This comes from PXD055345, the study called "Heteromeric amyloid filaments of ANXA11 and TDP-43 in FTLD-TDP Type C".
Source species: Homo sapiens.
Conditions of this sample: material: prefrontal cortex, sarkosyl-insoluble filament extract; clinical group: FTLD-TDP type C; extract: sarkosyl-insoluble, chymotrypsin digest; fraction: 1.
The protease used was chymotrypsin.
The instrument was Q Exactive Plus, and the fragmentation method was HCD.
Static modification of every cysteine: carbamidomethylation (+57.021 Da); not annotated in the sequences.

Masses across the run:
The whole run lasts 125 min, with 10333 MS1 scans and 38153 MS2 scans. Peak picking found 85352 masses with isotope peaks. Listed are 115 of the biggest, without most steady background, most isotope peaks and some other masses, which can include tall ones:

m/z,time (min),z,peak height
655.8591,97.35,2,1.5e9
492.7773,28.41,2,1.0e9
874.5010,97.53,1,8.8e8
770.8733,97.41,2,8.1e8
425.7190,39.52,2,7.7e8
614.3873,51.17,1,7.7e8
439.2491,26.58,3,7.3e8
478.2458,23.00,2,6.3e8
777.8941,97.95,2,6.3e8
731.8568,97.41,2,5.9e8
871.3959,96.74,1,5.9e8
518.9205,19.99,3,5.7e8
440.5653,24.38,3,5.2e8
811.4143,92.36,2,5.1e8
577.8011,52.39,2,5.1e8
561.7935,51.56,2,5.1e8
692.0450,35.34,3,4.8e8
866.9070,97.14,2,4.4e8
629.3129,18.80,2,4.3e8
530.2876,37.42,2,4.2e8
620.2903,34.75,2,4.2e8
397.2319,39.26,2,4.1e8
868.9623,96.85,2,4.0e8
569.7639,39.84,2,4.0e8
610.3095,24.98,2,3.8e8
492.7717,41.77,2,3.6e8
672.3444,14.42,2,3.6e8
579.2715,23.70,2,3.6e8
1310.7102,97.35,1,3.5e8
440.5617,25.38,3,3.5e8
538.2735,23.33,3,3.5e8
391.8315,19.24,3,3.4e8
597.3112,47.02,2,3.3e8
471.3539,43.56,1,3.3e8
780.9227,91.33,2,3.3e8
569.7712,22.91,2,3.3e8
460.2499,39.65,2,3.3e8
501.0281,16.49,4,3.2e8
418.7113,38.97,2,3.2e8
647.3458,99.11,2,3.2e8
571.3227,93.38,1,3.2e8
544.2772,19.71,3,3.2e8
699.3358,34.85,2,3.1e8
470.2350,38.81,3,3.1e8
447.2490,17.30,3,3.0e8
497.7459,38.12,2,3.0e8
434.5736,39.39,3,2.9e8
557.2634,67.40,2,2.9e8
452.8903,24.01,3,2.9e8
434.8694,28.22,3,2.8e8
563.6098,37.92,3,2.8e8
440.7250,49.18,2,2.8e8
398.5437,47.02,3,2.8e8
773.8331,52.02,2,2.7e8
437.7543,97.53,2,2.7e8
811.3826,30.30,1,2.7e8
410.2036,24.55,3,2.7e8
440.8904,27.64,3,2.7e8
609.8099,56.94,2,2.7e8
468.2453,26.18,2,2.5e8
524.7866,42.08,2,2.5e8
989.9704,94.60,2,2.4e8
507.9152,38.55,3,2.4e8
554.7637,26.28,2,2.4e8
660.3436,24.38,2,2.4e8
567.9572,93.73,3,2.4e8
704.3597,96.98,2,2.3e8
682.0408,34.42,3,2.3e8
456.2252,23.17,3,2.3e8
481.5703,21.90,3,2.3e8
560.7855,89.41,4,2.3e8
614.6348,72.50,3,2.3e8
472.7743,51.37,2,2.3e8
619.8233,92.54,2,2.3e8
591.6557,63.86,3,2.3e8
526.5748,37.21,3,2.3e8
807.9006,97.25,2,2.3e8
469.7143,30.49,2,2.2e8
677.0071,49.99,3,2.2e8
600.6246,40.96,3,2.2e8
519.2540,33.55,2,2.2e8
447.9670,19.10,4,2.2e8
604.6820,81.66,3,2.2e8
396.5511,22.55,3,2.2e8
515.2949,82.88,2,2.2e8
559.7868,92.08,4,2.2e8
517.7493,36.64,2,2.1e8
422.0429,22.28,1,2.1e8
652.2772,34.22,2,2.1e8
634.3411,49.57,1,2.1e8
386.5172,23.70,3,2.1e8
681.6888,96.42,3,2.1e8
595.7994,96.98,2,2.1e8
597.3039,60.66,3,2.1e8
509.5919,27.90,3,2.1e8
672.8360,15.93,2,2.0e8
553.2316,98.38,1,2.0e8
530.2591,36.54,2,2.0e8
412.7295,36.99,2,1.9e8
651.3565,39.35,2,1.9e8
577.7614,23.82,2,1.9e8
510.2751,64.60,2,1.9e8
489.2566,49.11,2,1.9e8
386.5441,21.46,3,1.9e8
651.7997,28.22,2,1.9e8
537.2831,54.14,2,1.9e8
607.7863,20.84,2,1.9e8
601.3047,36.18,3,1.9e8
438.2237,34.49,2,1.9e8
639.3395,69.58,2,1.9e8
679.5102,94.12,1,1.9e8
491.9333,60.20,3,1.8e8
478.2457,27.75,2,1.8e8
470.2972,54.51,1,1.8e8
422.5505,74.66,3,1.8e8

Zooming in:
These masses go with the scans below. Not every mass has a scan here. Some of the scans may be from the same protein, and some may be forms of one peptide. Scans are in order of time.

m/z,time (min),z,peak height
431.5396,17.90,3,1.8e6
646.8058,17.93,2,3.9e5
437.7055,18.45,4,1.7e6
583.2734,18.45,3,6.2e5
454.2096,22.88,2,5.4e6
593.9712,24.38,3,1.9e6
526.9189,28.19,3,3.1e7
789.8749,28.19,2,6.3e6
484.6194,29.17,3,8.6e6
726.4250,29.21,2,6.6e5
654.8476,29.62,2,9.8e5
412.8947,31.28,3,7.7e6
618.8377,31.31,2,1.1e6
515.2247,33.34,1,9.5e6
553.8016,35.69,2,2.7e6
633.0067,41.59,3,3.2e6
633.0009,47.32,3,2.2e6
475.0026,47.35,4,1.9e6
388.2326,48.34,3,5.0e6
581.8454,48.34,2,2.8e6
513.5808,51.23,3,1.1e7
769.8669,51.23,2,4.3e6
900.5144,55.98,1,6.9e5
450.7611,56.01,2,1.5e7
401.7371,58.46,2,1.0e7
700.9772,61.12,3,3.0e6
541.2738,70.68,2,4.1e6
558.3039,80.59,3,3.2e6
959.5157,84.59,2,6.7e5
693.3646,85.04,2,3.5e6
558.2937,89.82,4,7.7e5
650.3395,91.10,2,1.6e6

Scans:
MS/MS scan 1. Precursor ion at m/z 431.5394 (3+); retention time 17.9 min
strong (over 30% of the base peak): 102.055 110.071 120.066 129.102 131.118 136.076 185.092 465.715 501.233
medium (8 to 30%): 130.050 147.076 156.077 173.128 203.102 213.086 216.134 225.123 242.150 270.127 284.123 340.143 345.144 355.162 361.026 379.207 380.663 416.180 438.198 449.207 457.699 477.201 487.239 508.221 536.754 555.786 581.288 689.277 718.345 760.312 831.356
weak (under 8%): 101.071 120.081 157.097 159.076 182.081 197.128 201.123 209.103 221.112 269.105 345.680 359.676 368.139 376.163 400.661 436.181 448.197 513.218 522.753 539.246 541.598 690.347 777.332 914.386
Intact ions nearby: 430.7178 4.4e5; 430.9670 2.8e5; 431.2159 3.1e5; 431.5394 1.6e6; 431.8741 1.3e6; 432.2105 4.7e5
Ion assignments: [(120.066, "y1+"), (221.112, "y2+"), (457.699, "y9++"), (242.150, "b2+"), (379.207, "b3+"), (581.288, "b5+"), (718.345, "b6+"), (359.676, "b6++"), (465.715, "b8++"), (501.233, "b9++"), (536.754, "b10++"), (102.055, "y1-H2O+"), (203.102, "y2-H2O+"), (225.123, "b2-NH3+"), (690.347, "a6+"), (185.092, "int. PD-CO"), (209.103, "int. AH"), (213.086, "int. PD"), (269.105, "int. HM"), (284.123, "int. PDA"), (340.143, "int. HMA"), (355.162, "int. PDAA"), (477.201, "int. HMAH"), (101.071, "immonium Q"), (110.071, "immonium H")]
Candidates, best first: {"LQHMAHPDAATT": "confident, 99%"}

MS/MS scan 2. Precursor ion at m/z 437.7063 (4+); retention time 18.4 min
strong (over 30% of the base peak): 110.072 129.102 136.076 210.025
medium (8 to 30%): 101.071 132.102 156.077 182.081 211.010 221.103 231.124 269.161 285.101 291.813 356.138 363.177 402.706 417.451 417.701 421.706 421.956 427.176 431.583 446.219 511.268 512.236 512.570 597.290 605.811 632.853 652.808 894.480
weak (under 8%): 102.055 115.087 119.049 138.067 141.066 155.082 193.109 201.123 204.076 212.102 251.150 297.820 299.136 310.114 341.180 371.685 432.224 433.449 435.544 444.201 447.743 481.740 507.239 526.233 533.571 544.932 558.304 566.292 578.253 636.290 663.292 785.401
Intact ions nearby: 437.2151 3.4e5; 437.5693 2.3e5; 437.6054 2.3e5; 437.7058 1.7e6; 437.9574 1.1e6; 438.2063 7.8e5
Ion assignments: [(132.102, "y1+"), (269.161, "y2+"), (785.401, "y6+"), (511.268, "y8++"), (341.180, "y8+++"), (597.290, "y10++"), (285.101, "b2+"), (356.138, "b3+"), (427.176, "b4+"), (251.150, "y2-H2O+"), (652.808, "y11-NH3++"), (221.103, "b2-CH4SO+"), (363.177, "b4-CH4SO+"), (421.706, "prec-CH4SO++++"), (433.449, "prec-NH3++++"), (310.114, "int. GDH"), (101.071, "immonium Q"), (102.055, "immonium E"), (110.072, "immonium H"), (421.956, "prec-CH4SO++++ M+1")]
Candidates, best first: {"HM(ox)AAQGDHVECVKHL": "confident, 99%"}

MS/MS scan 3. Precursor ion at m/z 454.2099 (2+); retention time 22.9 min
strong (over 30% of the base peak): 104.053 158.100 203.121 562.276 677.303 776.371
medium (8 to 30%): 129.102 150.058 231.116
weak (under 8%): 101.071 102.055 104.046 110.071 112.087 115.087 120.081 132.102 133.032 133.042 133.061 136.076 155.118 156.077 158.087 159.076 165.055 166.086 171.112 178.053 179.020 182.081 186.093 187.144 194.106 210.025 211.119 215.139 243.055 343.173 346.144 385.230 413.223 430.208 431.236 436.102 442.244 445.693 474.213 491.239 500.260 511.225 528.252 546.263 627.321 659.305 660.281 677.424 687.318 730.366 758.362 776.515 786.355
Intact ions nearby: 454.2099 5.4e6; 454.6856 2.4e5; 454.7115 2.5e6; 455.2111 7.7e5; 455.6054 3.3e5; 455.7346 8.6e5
Ion assignments: [(150.058, "y1+"), (491.239, "y5+"), (562.276, "y6+"), (677.303, "y7+"), (776.371, "y8+"), (231.116, "b2+"), (346.144, "b3+"), (687.318, "b7+"), (758.362, "b8+"), (474.213, "y5-NH3+"), (660.281, "y7-NH3+"), (203.121, "a2+"), (730.366, "a8+"), (445.693, "prec-NH3++"), (343.173, "int. DAR"), (442.244, "int. VDAR"), (104.053, "immonium M"), (112.087, "immonium R-NH3")]
Candidates, best first: {"MVDARGGAM": "confident, 99%"}

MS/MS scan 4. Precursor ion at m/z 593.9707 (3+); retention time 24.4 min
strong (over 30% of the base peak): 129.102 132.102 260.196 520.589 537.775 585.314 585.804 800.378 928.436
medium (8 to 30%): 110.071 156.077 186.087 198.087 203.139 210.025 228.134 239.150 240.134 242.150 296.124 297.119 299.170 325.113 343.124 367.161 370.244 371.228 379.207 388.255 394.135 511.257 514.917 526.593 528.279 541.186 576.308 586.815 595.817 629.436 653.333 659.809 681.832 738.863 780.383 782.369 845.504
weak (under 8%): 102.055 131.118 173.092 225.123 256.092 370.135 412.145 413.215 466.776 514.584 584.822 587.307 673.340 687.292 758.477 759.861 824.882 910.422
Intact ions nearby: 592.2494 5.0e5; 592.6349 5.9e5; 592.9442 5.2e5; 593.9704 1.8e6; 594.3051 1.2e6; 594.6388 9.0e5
Ion assignments: [(132.102, "y1+"), (203.139, "y2+"), (242.150, "b2+"), (379.207, "b3+"), (595.817, "b12++"), (653.333, "b13++"), (738.863, "b15++"), (225.123, "b2-NH3+"), (586.815, "b12-H2O++"), (587.307, "b12-NH3++"), (780.383, "b16-H2O++"), (110.071, "immonium H")]
Candidates, best first: {"LQHGAKPNATTAN(deam)GNTAL": "probable, 85%"}

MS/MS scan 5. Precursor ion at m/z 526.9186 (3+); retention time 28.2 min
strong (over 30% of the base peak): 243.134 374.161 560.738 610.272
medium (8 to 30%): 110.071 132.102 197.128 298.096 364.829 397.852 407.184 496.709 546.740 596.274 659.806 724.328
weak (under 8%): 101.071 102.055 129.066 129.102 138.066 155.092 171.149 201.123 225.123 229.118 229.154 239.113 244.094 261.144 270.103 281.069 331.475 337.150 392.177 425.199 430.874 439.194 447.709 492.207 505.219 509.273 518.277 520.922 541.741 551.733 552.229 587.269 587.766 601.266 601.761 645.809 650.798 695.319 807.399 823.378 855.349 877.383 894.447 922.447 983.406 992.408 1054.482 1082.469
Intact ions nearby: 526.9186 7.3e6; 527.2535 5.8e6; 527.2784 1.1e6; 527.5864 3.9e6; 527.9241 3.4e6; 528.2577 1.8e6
Ion assignments: [(132.102, "y1+"), (261.144, "y2+"), (298.096, "b2+"), (596.274, "b5+"), (877.383, "b8+"), (439.194, "b8++"), (992.408, "b9+"), (496.709, "b9++"), (560.738, "b10++"), (610.272, "b11++"), (659.806, "b12++"), (724.328, "b13++"), (243.134, "y2-H2O+"), (551.733, "b10-H2O++"), (552.229, "b10-NH3++"), (601.266, "b11-H2O++"), (601.761, "b11-NH3++"), (650.798, "b12-H2O++"), (270.103, "a2+"), (201.123, "int. VE-CO"), (229.118, "int. VE"), (244.094, "int. DQ"), (101.071, "immonium Q"), (102.055, "immonium E"), (110.071, "immonium H")]
Candidates, best first: {"HCAARSGHDQVVEL": "confident, 99%"}

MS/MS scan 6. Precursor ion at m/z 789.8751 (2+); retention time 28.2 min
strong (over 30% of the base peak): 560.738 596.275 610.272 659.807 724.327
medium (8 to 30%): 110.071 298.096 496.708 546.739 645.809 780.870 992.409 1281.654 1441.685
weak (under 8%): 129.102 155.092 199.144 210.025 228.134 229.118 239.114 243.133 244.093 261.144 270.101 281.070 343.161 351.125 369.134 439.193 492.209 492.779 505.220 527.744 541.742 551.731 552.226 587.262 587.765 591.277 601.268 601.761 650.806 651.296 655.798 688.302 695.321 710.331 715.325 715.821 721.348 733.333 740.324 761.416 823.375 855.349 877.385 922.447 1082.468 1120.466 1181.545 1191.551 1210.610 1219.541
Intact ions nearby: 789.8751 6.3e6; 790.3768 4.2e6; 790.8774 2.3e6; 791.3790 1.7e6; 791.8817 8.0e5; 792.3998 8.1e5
The same neutral mass as scan 5, in a different charge state and at about the same time. Shared peaks include that scan's b8++, b9+, b9++, b10++, b11++, b12++, b13++ and y2+.
Ion assignments: [(261.144, "y2+"), (1210.610, "y11+"), (1281.654, "y12+"), (1441.685, "y13+"), (721.348, "y13++"), (298.096, "b2+"), (369.134, "b3+"), (596.275, "b5+"), (740.324, "b7+"), (877.385, "b8+"), (439.193, "b8++"), (992.409, "b9+"), (496.708, "b9++"), (1120.466, "b10+"), (560.738, "b10++"), (1219.541, "b11+"), (610.272, "b11++"), (659.807, "b12++"), (724.327, "b13++"), (243.133, "y2-H2O+"), (351.125, "b3-H2O+"), (551.731, "b10-H2O++"), (552.226, "b10-NH3++"), (601.268, "b11-H2O++"), (601.761, "b11-NH3++"), (650.806, "b12-H2O++"), (651.296, "b12-NH3++"), (715.325, "b13-H2O++"), (715.821, "b13-NH3++"), (270.101, "a2+"), (780.870, "prec-H2O++"), (199.144, "int. VV"), (228.134, "int. QV"), (229.118, "int. VE"), (244.093, "int. DQ"), (343.161, "int. DQV"), (110.071, "immonium H")]
Candidates, best first: {"HCAARSGHDQVVEL": "confident, 99%"}

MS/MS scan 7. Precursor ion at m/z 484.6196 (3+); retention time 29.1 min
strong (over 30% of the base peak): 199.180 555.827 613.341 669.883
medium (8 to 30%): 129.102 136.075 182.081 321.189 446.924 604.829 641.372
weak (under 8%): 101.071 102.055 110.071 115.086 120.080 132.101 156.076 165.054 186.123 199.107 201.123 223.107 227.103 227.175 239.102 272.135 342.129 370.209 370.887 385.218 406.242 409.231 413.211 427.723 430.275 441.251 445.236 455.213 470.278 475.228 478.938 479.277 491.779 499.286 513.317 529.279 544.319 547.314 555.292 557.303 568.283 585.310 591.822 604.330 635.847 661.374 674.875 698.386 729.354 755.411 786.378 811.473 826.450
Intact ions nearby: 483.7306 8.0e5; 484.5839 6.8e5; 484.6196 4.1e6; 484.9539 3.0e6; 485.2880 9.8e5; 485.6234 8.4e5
Ion assignments: [(132.101, "y1+"), (430.275, "y4+"), (544.319, "y5+"), (641.372, "y6+"), (321.189, "y6++"), (755.411, "y7+"), (826.450, "y8+"), (491.779, "y9++"), (555.827, "y10++"), (370.887, "y10+++"), (613.341, "y11++"), (409.231, "y11+++"), (669.883, "y12++"), (446.924, "y12+++"), (227.175, "b2+"), (811.473, "b7+"), (406.242, "b7++"), (547.314, "b10++"), (604.330, "y11-H2O++"), (604.829, "y11-NH3++"), (661.374, "y12-NH3++"), (199.180, "a2+"), (478.938, "prec-NH3+++"), (513.317, "int. LDKR"), (479.277, "prec-NH3+++ M+1")]
Candidates, best first: {"LLDKRANPNARAL": "confident, 99%"}

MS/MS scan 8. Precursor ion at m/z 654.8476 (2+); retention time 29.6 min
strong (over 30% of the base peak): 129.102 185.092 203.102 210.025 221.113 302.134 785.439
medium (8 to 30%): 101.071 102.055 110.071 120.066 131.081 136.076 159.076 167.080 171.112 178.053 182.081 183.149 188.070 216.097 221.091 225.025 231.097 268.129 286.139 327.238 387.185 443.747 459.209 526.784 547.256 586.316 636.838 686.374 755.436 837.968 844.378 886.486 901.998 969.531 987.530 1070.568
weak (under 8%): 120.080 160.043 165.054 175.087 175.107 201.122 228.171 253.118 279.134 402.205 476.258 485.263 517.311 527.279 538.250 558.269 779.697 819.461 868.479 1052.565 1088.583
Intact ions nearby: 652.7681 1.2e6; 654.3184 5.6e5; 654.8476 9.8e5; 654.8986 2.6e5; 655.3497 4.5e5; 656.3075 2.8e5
Ion assignments: [(120.066, "y1+"), (221.113, "y2+"), (228.171, "b2+"), (327.238, "b3+"), (686.374, "b6+"), (785.439, "b7+"), (886.486, "b8+"), (443.747, "b8++"), (987.530, "b9+"), (1088.583, "b10+"), (102.055, "y1-H2O+"), (203.102, "y2-H2O+"), (868.479, "b8-H2O+"), (969.531, "b9-H2O+"), (485.263, "b9-H2O++"), (1070.568, "b10-H2O+"), (586.316, "b11-H2O++"), (459.209, "int. VTEE")]
Candidates, best first: {"KVVTEEVTTTTT": "confident, 99%"}

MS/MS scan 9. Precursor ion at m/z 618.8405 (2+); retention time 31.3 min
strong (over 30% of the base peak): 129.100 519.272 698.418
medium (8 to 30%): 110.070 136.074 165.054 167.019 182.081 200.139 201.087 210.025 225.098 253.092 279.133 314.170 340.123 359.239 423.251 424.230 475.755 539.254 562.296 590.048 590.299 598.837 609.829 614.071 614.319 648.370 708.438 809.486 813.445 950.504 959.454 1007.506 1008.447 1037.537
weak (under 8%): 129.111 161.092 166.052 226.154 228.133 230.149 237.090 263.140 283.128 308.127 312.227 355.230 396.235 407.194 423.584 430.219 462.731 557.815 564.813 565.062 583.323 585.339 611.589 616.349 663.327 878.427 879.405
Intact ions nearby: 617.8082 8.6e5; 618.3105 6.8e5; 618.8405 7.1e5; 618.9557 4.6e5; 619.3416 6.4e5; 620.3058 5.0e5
Ion assignments: [(359.239, "y3+"), (698.418, "y6+"), (813.445, "y7+"), (950.504, "y8+"), (475.755, "y8++"), (1037.537, "y9+"), (519.272, "y9++"), (583.323, "y10++"), (200.139, "b2+"), (424.230, "b4+"), (539.254, "b5+"), (878.427, "b8+"), (396.235, "a4+"), (609.829, "prec-H2O++"), (314.170, "int. IEA"), (340.123, "int. SHD"), (110.070, "immonium H")]
Candidates, best first: {"AKSHDPIEARL": "confident, 99%"}

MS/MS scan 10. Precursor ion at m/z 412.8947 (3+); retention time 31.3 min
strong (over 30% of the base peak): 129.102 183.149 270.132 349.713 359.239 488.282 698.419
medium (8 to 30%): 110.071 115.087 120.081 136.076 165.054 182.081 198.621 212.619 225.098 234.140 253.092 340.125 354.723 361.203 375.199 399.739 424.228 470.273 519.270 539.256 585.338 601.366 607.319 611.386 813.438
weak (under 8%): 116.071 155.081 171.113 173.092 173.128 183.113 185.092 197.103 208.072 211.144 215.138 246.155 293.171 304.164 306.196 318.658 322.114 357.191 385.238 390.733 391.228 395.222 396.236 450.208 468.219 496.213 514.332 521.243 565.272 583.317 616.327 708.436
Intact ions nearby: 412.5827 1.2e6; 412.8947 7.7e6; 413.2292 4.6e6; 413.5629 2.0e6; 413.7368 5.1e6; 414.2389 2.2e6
Same neutral mass as scan 9, at another charge and at about the same time. Shared peaks include that scan's b4+, b5+, y3+, y6+, y7+, y9++ and y10++.
Ion assignments: [(359.239, "y3+"), (488.282, "y4+"), (601.366, "y5+"), (698.419, "y6+"), (349.713, "y6++"), (813.438, "y7+"), (519.270, "y9++"), (583.317, "y10++"), (424.228, "b4+"), (212.619, "b4++"), (539.256, "b5+"), (270.132, "b5++"), (318.658, "b6++"), (375.199, "b7++"), (470.273, "y4-H2O+"), (183.113, "b2-NH3+"), (521.243, "b5-H2O+"), (396.236, "a4+"), (183.149, "int. PI-CO"), (197.103, "int. SH-CO"), (211.144, "int. PI"), (225.098, "int. SH"), (253.092, "int. HD"), (322.114, "int. SHD-H2O"), (340.125, "int. SHD"), (468.219, "int. KSHD"), (110.071, "immonium H")]
Candidates, best first: {"AKSHDPIEARL": "confident, 99%"}

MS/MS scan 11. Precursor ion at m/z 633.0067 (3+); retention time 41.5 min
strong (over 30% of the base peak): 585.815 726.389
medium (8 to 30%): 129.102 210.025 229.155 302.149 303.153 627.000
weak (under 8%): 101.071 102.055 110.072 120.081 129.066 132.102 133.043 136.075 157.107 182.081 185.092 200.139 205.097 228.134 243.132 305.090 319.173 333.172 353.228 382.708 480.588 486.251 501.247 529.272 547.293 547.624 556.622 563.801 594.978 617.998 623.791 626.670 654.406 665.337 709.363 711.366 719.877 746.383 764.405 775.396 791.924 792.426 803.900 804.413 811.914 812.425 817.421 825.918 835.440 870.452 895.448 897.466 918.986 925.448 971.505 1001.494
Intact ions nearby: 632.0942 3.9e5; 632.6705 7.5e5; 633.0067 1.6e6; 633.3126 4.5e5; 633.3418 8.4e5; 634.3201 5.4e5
Ion assignments: [(132.102, "y1+"), (229.155, "y2+"), (585.815, "y10++"), (870.452, "y16++"), (726.389, "b7+"), (719.877, "b13++"), (709.363, "b7-NH3+"), (711.366, "b13-NH3++"), (775.396, "b14-NH3++"), (825.918, "b15-NH3++"), (626.670, "prec-H2O+++"), (627.000, "prec-NH3+++"), (129.066, "int. GA"), (101.071, "immonium Q"), (102.055, "immonium E")]
Candidates, best first: {"RNGALVDARAREEQTPL selected as M+1": "probable, 90%"}

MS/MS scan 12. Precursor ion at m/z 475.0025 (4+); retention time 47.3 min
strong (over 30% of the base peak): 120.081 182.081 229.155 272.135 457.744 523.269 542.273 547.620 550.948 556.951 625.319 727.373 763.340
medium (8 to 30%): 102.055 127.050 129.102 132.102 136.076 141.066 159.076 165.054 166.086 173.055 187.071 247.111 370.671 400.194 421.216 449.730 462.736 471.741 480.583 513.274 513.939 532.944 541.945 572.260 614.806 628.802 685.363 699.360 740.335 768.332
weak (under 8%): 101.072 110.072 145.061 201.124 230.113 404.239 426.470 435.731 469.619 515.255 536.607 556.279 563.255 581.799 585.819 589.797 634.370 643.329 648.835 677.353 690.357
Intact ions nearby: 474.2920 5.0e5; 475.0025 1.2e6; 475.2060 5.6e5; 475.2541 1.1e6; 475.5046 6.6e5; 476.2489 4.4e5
Ion assignments: [(132.102, "y1+"), (229.155, "y2+"), (585.819, "y10++"), (643.329, "y11++"), (272.135, "b2+"), (400.194, "b4+"), (513.274, "b5+"), (727.373, "b7+"), (480.583, "b13+++"), (523.269, "b14+++"), (556.951, "b15+++"), (101.072, "immonium Q"), (102.055, "immonium E")]
Candidates, best first: {"RN(deam)GALVDARAREEQTPL": "confident, 99%"}

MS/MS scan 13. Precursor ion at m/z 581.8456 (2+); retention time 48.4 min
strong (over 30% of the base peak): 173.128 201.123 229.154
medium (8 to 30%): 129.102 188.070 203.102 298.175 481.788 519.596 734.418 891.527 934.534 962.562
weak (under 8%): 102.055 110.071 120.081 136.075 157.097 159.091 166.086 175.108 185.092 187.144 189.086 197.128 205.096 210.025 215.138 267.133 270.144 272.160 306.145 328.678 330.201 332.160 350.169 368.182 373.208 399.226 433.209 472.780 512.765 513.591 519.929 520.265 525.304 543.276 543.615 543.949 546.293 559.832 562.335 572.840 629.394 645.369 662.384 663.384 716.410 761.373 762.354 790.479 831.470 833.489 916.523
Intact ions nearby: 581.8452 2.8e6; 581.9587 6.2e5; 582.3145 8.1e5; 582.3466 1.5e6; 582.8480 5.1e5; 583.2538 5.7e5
Ion assignments: [(229.154, "y2+"), (330.201, "y3+"), (662.384, "y6+"), (790.479, "y7+"), (891.527, "y8+"), (962.562, "y9+"), (481.788, "y9++"), (201.123, "b2+"), (272.160, "b3+"), (373.208, "b4+"), (629.394, "b6+"), (833.489, "b8+"), (934.534, "b9+"), (645.369, "y6-NH3+"), (472.780, "y9-H2O++"), (916.523, "b9-H2O+"), (173.128, "a2+"), (572.840, "prec-H2O++"), (205.096, "int. GF"), (306.145, "int. GFT"), (120.081, "immonium F")]
Candidates, best first: {"SLATKKGFTPL": "confident, 99%"}

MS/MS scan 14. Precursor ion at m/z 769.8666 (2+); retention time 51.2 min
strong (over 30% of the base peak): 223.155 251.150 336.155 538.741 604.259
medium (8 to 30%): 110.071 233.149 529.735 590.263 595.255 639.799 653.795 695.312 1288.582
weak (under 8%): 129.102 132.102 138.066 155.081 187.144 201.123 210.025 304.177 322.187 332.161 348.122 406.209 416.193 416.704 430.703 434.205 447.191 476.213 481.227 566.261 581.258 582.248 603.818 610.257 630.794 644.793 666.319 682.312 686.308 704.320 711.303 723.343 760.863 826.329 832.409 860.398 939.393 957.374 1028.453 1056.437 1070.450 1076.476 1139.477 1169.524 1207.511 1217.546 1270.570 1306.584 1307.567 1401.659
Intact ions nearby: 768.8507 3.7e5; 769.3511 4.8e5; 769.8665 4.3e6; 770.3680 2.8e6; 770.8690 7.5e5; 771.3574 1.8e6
Ion assignments: [(132.102, "y1+"), (233.149, "y2+"), (1217.546, "y11+"), (1288.582, "y12+"), (644.793, "y12++"), (1401.659, "y13+"), (251.150, "b2+"), (322.187, "b3+"), (666.319, "b6+"), (723.343, "b7+"), (860.398, "b8+"), (430.703, "b8++"), (481.227, "b9++"), (1076.476, "b10+"), (538.741, "b10++"), (1207.511, "b11+"), (604.259, "b11++"), (1306.584, "b12+"), (653.795, "b12++"), (704.320, "b13++"), (1270.570, "y12-H2O+"), (304.177, "b3-H2O+"), (529.735, "b10-H2O++"), (595.255, "b11-H2O++"), (695.312, "b13-H2O++"), (223.155, "a2+"), (832.409, "a8+"), (760.863, "prec-H2O++"), (201.123, "int. VT"), (332.161, "int. MVT"), (348.122, "int. TDM"), (447.191, "int. TDMV"), (110.071, "immonium H")]
Candidates, best first: {"HLASQEGHTDMVTL": "confident, 99%"}

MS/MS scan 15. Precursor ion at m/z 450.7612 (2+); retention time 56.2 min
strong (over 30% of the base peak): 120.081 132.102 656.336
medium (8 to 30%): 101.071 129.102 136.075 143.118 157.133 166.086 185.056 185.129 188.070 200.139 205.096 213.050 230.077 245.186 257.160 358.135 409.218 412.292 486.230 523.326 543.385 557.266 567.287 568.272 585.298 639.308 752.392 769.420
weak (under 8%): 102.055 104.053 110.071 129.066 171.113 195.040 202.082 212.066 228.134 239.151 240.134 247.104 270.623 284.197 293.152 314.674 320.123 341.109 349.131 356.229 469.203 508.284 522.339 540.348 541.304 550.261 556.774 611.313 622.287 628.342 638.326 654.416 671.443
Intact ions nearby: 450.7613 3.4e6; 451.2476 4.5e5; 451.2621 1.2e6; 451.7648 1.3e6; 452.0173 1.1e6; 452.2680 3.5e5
Ion assignments: [(132.102, "y1+"), (245.186, "y2+"), (543.385, "y5+"), (671.443, "y6+"), (230.077, "b2+"), (358.135, "b3+"), (486.230, "b4+"), (585.298, "b5+"), (293.152, "b5++"), (656.336, "b6+"), (769.420, "b7+"), (654.416, "y6-NH3+"), (212.066, "b2-H2O+"), (213.050, "b2-NH3+"), (341.109, "b3-NH3+"), (469.203, "b4-NH3+"), (567.287, "b5-H2O+"), (568.272, "b5-NH3+"), (638.326, "b6-H2O+"), (639.308, "b6-NH3+"), (752.392, "b7-NH3+"), (202.082, "a2+"), (628.342, "a6+"), (143.118, "int. VA-CO"), (157.133, "int. AL-CO"), (171.113, "int. VA"), (185.129, "int. AL"), (257.160, "int. QK"), (284.197, "int. VAL"), (356.229, "int. QKV"), (412.292, "int. KVAL"), (101.071, "immonium Q")]
Candidates, best first: {"DNQKVALL": "confident, 99%"}

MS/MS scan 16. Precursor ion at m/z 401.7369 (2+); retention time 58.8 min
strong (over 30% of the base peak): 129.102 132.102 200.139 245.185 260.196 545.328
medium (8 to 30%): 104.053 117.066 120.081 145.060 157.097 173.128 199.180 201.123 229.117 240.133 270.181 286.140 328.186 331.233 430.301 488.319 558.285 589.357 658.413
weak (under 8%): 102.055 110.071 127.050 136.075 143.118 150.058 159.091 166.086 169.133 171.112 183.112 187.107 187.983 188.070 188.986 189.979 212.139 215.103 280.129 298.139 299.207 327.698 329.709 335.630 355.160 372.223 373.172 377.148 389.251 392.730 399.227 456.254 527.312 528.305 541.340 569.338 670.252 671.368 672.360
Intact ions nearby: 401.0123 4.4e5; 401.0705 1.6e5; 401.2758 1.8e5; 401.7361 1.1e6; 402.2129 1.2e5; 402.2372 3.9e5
Ion assignments: [(132.102, "y1+"), (260.196, "y2+"), (331.233, "y3+"), (430.301, "y4+"), (545.328, "y5+"), (658.413, "y6+"), (329.709, "y6++"), (145.060, "b2+"), (373.172, "b4+"), (671.368, "b7+"), (527.312, "y5-H2O+"), (528.305, "y5-NH3+"), (127.050, "b2-H2O+"), (240.133, "b3-H2O+"), (355.160, "b4-H2O+"), (117.066, "a2+"), (392.730, "prec-H2O++"), (286.140, "int. DVA"), (299.207, "int. VAK"), (328.186, "int. LDV")]
Candidates, best first: {"GSLDVAKL": "confident, 99%"}

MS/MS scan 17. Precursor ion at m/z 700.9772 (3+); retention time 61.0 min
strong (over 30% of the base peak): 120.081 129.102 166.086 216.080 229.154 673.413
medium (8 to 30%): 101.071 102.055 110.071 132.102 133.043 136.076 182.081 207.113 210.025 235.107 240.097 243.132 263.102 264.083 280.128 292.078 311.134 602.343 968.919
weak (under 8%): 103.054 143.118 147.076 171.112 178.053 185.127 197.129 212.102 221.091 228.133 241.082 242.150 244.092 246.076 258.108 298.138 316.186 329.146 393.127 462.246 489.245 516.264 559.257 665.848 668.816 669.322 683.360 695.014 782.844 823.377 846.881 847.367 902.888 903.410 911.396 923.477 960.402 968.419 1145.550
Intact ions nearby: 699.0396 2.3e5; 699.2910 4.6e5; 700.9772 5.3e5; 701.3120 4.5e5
Ion assignments: [(166.086, "y1+"), (280.128, "y2+"), (292.078, "b2+"), (393.127, "b3+"), (782.844, "b13++"), (846.881, "b14++"), (911.396, "b15++"), (968.419, "b16++"), (263.102, "y2-NH3+"), (902.888, "b15-NH3++"), (133.043, "a1+"), (264.083, "a2+"), (101.071, "immonium Q"), (102.055, "immonium E"), (120.081, "immonium F")]
Candidates, best first: {"CMTDDKVDKTLEQQENF": "probable, 90%"}

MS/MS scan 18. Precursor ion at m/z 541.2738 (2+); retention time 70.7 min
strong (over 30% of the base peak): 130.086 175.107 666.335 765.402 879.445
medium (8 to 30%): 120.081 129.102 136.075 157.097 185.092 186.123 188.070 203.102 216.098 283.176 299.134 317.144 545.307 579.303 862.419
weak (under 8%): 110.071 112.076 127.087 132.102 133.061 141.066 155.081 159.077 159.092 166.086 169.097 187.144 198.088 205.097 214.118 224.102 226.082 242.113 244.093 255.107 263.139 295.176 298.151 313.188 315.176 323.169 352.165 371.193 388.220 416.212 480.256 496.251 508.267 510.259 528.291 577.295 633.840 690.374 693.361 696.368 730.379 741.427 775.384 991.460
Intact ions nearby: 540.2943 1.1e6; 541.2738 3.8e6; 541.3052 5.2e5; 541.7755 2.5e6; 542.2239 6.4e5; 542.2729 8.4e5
Ion assignments: [(205.097, "y1+"), (352.165, "y2+"), (508.267, "y3+"), (579.303, "y4+"), (666.335, "y5+"), (765.402, "y6+"), (879.445, "y7+"), (203.102, "b2+"), (317.144, "b3+"), (416.212, "b4+"), (730.379, "b7+"), (862.419, "y7-NH3+"), (185.092, "b2-H2O+"), (299.134, "b3-H2O+"), (175.107, "a2+"), (388.220, "a4+"), (141.066, "int. SA-H2O"), (159.077, "int. SA"), (186.123, "int. NV-CO"), (198.088, "int. TN-H2O"), (214.118, "int. NV"), (216.098, "int. TN"), (315.176, "int. SAR"), (120.081, "immonium F"), (159.092, "immonium W")]
Candidates, best first: {"TTNVSARFW": "confident, 99%"}

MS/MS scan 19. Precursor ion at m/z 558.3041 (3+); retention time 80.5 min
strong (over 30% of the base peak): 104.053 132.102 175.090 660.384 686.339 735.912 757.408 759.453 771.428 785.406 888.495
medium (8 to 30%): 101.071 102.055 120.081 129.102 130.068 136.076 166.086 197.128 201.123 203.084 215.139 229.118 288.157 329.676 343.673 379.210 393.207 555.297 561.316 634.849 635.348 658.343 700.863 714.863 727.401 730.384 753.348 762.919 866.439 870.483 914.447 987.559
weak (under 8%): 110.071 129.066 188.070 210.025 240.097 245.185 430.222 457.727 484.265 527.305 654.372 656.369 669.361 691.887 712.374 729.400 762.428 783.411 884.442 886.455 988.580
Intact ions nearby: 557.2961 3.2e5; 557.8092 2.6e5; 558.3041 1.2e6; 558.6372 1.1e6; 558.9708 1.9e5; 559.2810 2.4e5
Ion assignments: [(132.102, "y1+"), (245.185, "y2+"), (561.316, "y4+"), (660.384, "y5+"), (759.453, "y6+"), (888.495, "y7+"), (987.559, "y8+"), (735.912, "y13++"), (771.428, "y14++"), (203.084, "b2+"), (430.222, "b4+"), (686.339, "b7+"), (343.673, "b7++"), (785.406, "b8+"), (393.207, "b8++"), (914.447, "b9+"), (457.727, "b9++"), (634.849, "b12++"), (714.863, "b13++"), (870.483, "y7-H2O+"), (691.887, "y12-NH3++"), (727.401, "y13-NH3++"), (762.428, "y14-H2O++"), (762.919, "y14-NH3++"), (175.090, "a2+"), (658.343, "a7+"), (757.408, "a8+"), (886.455, "a9+"), (129.066, "int. AG"), (201.123, "int. VE-CO"), (229.118, "int. VE"), (101.071, "immonium Q"), (102.055, "immonium E"), (104.053, "immonium M"), (635.348, "b12++ M+1")]
Candidates, best first: {"MAARAGQVEVVRCLL": "confident, 99%"}

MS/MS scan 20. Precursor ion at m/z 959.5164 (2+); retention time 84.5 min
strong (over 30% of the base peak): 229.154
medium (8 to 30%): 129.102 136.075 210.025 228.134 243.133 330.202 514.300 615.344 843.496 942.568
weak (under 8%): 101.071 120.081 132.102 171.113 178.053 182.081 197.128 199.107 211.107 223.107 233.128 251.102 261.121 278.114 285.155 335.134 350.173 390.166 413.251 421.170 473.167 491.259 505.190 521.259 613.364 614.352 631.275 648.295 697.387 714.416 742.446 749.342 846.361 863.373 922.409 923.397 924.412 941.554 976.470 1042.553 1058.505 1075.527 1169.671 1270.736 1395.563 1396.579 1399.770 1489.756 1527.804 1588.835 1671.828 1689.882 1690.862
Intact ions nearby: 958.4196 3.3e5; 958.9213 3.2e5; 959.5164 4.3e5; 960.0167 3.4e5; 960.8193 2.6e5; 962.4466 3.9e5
Ion assignments: [(132.102, "y1+"), (229.154, "y2+"), (330.202, "y3+"), (614.352, "y6+"), (742.446, "y7+"), (843.496, "y8+"), (942.568, "y9+"), (1169.671, "y11+"), (1270.736, "y12+"), (1399.770, "y13+"), (228.134, "b2+"), (648.295, "b6+"), (749.342, "b7+"), (863.373, "b8+"), (976.470, "b9+"), (1075.527, "b10+"), (1489.756, "b14+"), (1588.835, "b15+"), (1689.882, "b16+"), (211.107, "b2-NH3+"), (631.275, "b6-NH3+"), (846.361, "b8-NH3+"), (1058.505, "b10-NH3+"), (171.113, "int. TP-CO"), (199.107, "int. TP"), (278.114, "int. NY"), (285.155, "int. QGV"), (335.134, "int. NYG"), (413.251, "int. KQGV"), (421.170, "int. YGAE"), (101.071, "immonium Q"), (136.075, "immonium Y")]
Candidates, best first: {"LNYGAETNIVTKQGVTPL": "confident, 99%"}

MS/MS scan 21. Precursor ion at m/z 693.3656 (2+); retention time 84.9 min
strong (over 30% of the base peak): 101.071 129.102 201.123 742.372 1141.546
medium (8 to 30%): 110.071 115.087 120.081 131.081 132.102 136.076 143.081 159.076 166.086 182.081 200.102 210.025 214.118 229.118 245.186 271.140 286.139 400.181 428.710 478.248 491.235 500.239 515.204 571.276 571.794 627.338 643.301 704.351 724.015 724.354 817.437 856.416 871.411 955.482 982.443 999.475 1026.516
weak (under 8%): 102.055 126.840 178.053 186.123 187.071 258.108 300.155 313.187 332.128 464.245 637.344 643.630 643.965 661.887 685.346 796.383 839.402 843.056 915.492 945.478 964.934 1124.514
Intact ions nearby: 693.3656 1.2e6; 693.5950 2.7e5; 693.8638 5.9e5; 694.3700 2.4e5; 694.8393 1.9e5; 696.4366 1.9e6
Ion assignments: [(132.102, "y1+"), (245.186, "y2+"), (143.081, "b2+"), (271.140, "b3+"), (400.181, "b4+"), (515.204, "b5+"), (643.301, "b6+"), (742.372, "b7+"), (856.416, "b8+"), (428.710, "b8++"), (955.482, "b9+"), (478.248, "b9++"), (1026.516, "b10+"), (1141.546, "b11+"), (571.276, "b11++"), (627.338, "y6-NH3+"), (724.354, "b7-H2O+"), (1124.514, "b11-NH3+"), (115.087, "a2+"), (159.076, "int. AD-CO"), (186.123, "int. VN-CO"), (187.071, "int. AD"), (200.102, "int. AQ"), (201.123, "int. DI-CO"), (214.118, "int. VN"), (229.118, "int. DI"), (258.108, "int. QE"), (286.139, "int. VAD"), (300.155, "int. ADI"), (313.187, "int. VNV"), (101.071, "immonium Q"), (102.055, "immonium E")]
Candidates, best first: {"AAQEDKVNVADIL": "confident, 99%"}

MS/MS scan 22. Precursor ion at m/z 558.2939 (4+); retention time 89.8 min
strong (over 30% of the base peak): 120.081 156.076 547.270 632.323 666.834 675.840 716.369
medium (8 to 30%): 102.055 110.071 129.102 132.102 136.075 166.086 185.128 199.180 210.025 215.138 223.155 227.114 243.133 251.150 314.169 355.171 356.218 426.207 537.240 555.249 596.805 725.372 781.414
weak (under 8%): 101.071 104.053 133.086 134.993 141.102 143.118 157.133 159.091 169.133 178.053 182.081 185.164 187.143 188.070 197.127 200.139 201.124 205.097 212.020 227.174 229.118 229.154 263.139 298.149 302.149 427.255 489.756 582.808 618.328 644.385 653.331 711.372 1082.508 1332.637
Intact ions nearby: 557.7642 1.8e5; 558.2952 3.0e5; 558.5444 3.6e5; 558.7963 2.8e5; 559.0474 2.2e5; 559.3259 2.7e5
Ion assignments: [(156.076, "y1+"), (227.114, "y2+"), (298.149, "y3+"), (355.171, "y4+"), (426.207, "y5+"), (555.249, "y6+"), (781.414, "y8+"), (251.150, "b2+"), (489.756, "b9++"), (547.270, "b10++"), (596.805, "b11++"), (632.323, "b12++"), (675.840, "b13++"), (725.372, "b14++"), (537.240, "y6-H2O+"), (666.834, "b13-H2O++"), (716.369, "b14-H2O++"), (223.155, "a2+"), (199.180, "int. LL-CO"), (201.124, "int. IS"), (215.138, "int. LE-CO"), (227.174, "int. LL"), (243.133, "int. LE"), (314.169, "int. VDV"), (356.218, "int. LLE"), (427.255, "int. LLEA"), (101.071, "immonium Q"), (102.055, "immonium E"), (110.071, "immonium H")]
Candidates, best first: {"HISAREGQVDVASVLLEAGAAH": "confident, 99%"}

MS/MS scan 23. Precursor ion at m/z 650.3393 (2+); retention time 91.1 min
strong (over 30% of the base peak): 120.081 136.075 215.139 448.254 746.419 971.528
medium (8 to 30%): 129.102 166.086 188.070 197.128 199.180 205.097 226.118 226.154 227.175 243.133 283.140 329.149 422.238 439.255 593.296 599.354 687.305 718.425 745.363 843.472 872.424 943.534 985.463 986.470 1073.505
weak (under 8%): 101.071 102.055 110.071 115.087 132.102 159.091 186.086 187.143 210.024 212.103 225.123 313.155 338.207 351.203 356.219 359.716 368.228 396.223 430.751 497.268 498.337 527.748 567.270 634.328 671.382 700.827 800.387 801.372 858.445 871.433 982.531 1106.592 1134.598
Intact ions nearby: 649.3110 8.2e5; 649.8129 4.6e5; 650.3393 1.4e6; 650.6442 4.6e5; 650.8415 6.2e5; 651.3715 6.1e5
Ion assignments: [(166.086, "y1+"), (329.149, "y2+"), (1073.505, "y8+"), (227.175, "b2+"), (599.354, "b5+"), (746.419, "b6+"), (843.472, "b7+"), (422.238, "b7++"), (971.528, "b8+"), (1134.598, "b9+"), (199.180, "a2+"), (718.425, "a6+"), (943.534, "a8+"), (1106.592, "a9+"), (187.143, "int. IT-CO"), (197.128, "int. IT-H2O"), (215.139, "int. IT"), (226.118, "int. PQ"), (101.071, "immonium Q"), (120.081, "immonium F"), (136.075, "immonium Y")]
Candidates, best first: {"IITRDFPQYF": "confident, 99%"}

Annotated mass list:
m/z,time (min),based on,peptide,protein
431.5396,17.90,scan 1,LQHMAHPDAATT,ANK2
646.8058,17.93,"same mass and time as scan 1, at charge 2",LQHMAHPDAATT,ANK2
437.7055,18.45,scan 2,HM(ox)AAQGDHVECVKHL,ANK2
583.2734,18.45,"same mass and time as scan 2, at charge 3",HM(ox)AAQGDHVECVKHL,ANK2
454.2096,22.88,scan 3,MVDARGGAM,ANK2
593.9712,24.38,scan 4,LQHGAKPNATTAN(deam)GNTAL,ANK2
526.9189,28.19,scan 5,HCAARSGHDQVVEL,ANK2
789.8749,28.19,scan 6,HCAARSGHDQVVEL,ANK2
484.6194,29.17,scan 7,LLDKRANPNARAL,ANK2
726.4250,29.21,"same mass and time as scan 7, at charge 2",LLDKRANPNARAL,ANK2
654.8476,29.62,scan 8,KVVTEEVTTTTT,ANK2
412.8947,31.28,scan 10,AKSHDPIEARL,ANK2
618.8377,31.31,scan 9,AKSHDPIEARL,ANK2
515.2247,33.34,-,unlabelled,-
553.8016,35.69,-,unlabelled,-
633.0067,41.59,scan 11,RNGALVDARAREEQTPL selected as M+1,ANK2
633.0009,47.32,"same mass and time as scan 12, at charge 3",RN(deam)GALVDARAREEQTPL,ANK2
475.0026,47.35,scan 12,RN(deam)GALVDARAREEQTPL,ANK2
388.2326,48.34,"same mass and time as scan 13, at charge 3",SLATKKGFTPL,ANK2
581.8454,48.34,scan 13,SLATKKGFTPL,ANK2
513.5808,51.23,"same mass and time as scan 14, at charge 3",HLASQEGHTDMVTL,ANK2
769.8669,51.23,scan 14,HLASQEGHTDMVTL,ANK2
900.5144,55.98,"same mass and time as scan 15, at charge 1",DNQKVALL,ANK2 (or a close relative)
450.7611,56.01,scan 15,DNQKVALL,ANK2 (or a close relative)
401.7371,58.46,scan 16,GSLDVAKL,ANK2
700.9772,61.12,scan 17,CMTDDKVDKTLEQQENF,ANK2 (or a close relative)
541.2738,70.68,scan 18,TTNVSARFW,ANK2 (or a close relative)
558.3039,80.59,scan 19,MAARAGQVEVVRCLL,ANK2
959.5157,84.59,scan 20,LNYGAETNIVTKQGVTPL,ANK2
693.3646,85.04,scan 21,AAQEDKVNVADIL,ANK2
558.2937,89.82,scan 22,HISAREGQVDVASVLLEAGAAH,ANK2
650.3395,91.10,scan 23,IITRDFPQYF,ANK2

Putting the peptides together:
- Scans 1, 2, 3, 4, 5, 6, 7, 8, 9, 10, 11, 12, 13, 14, 15, 16, 17, 18, 19, 20, 21, 22 and 23: 20 peptides of Ankyrin-2 (ANK2, Q01484). These scans cover residues 304-317, 337-351, 384-396, 470-501, 517-528, 535-567, 574-581, 607-614, 649-680, 702-714, 781-798, 814-825, 973-981, 1142-1151, 1292-1300, 1334-1344 and 1348-1364 of its 3957 residues. 3 of the peptides could also come from a close relative.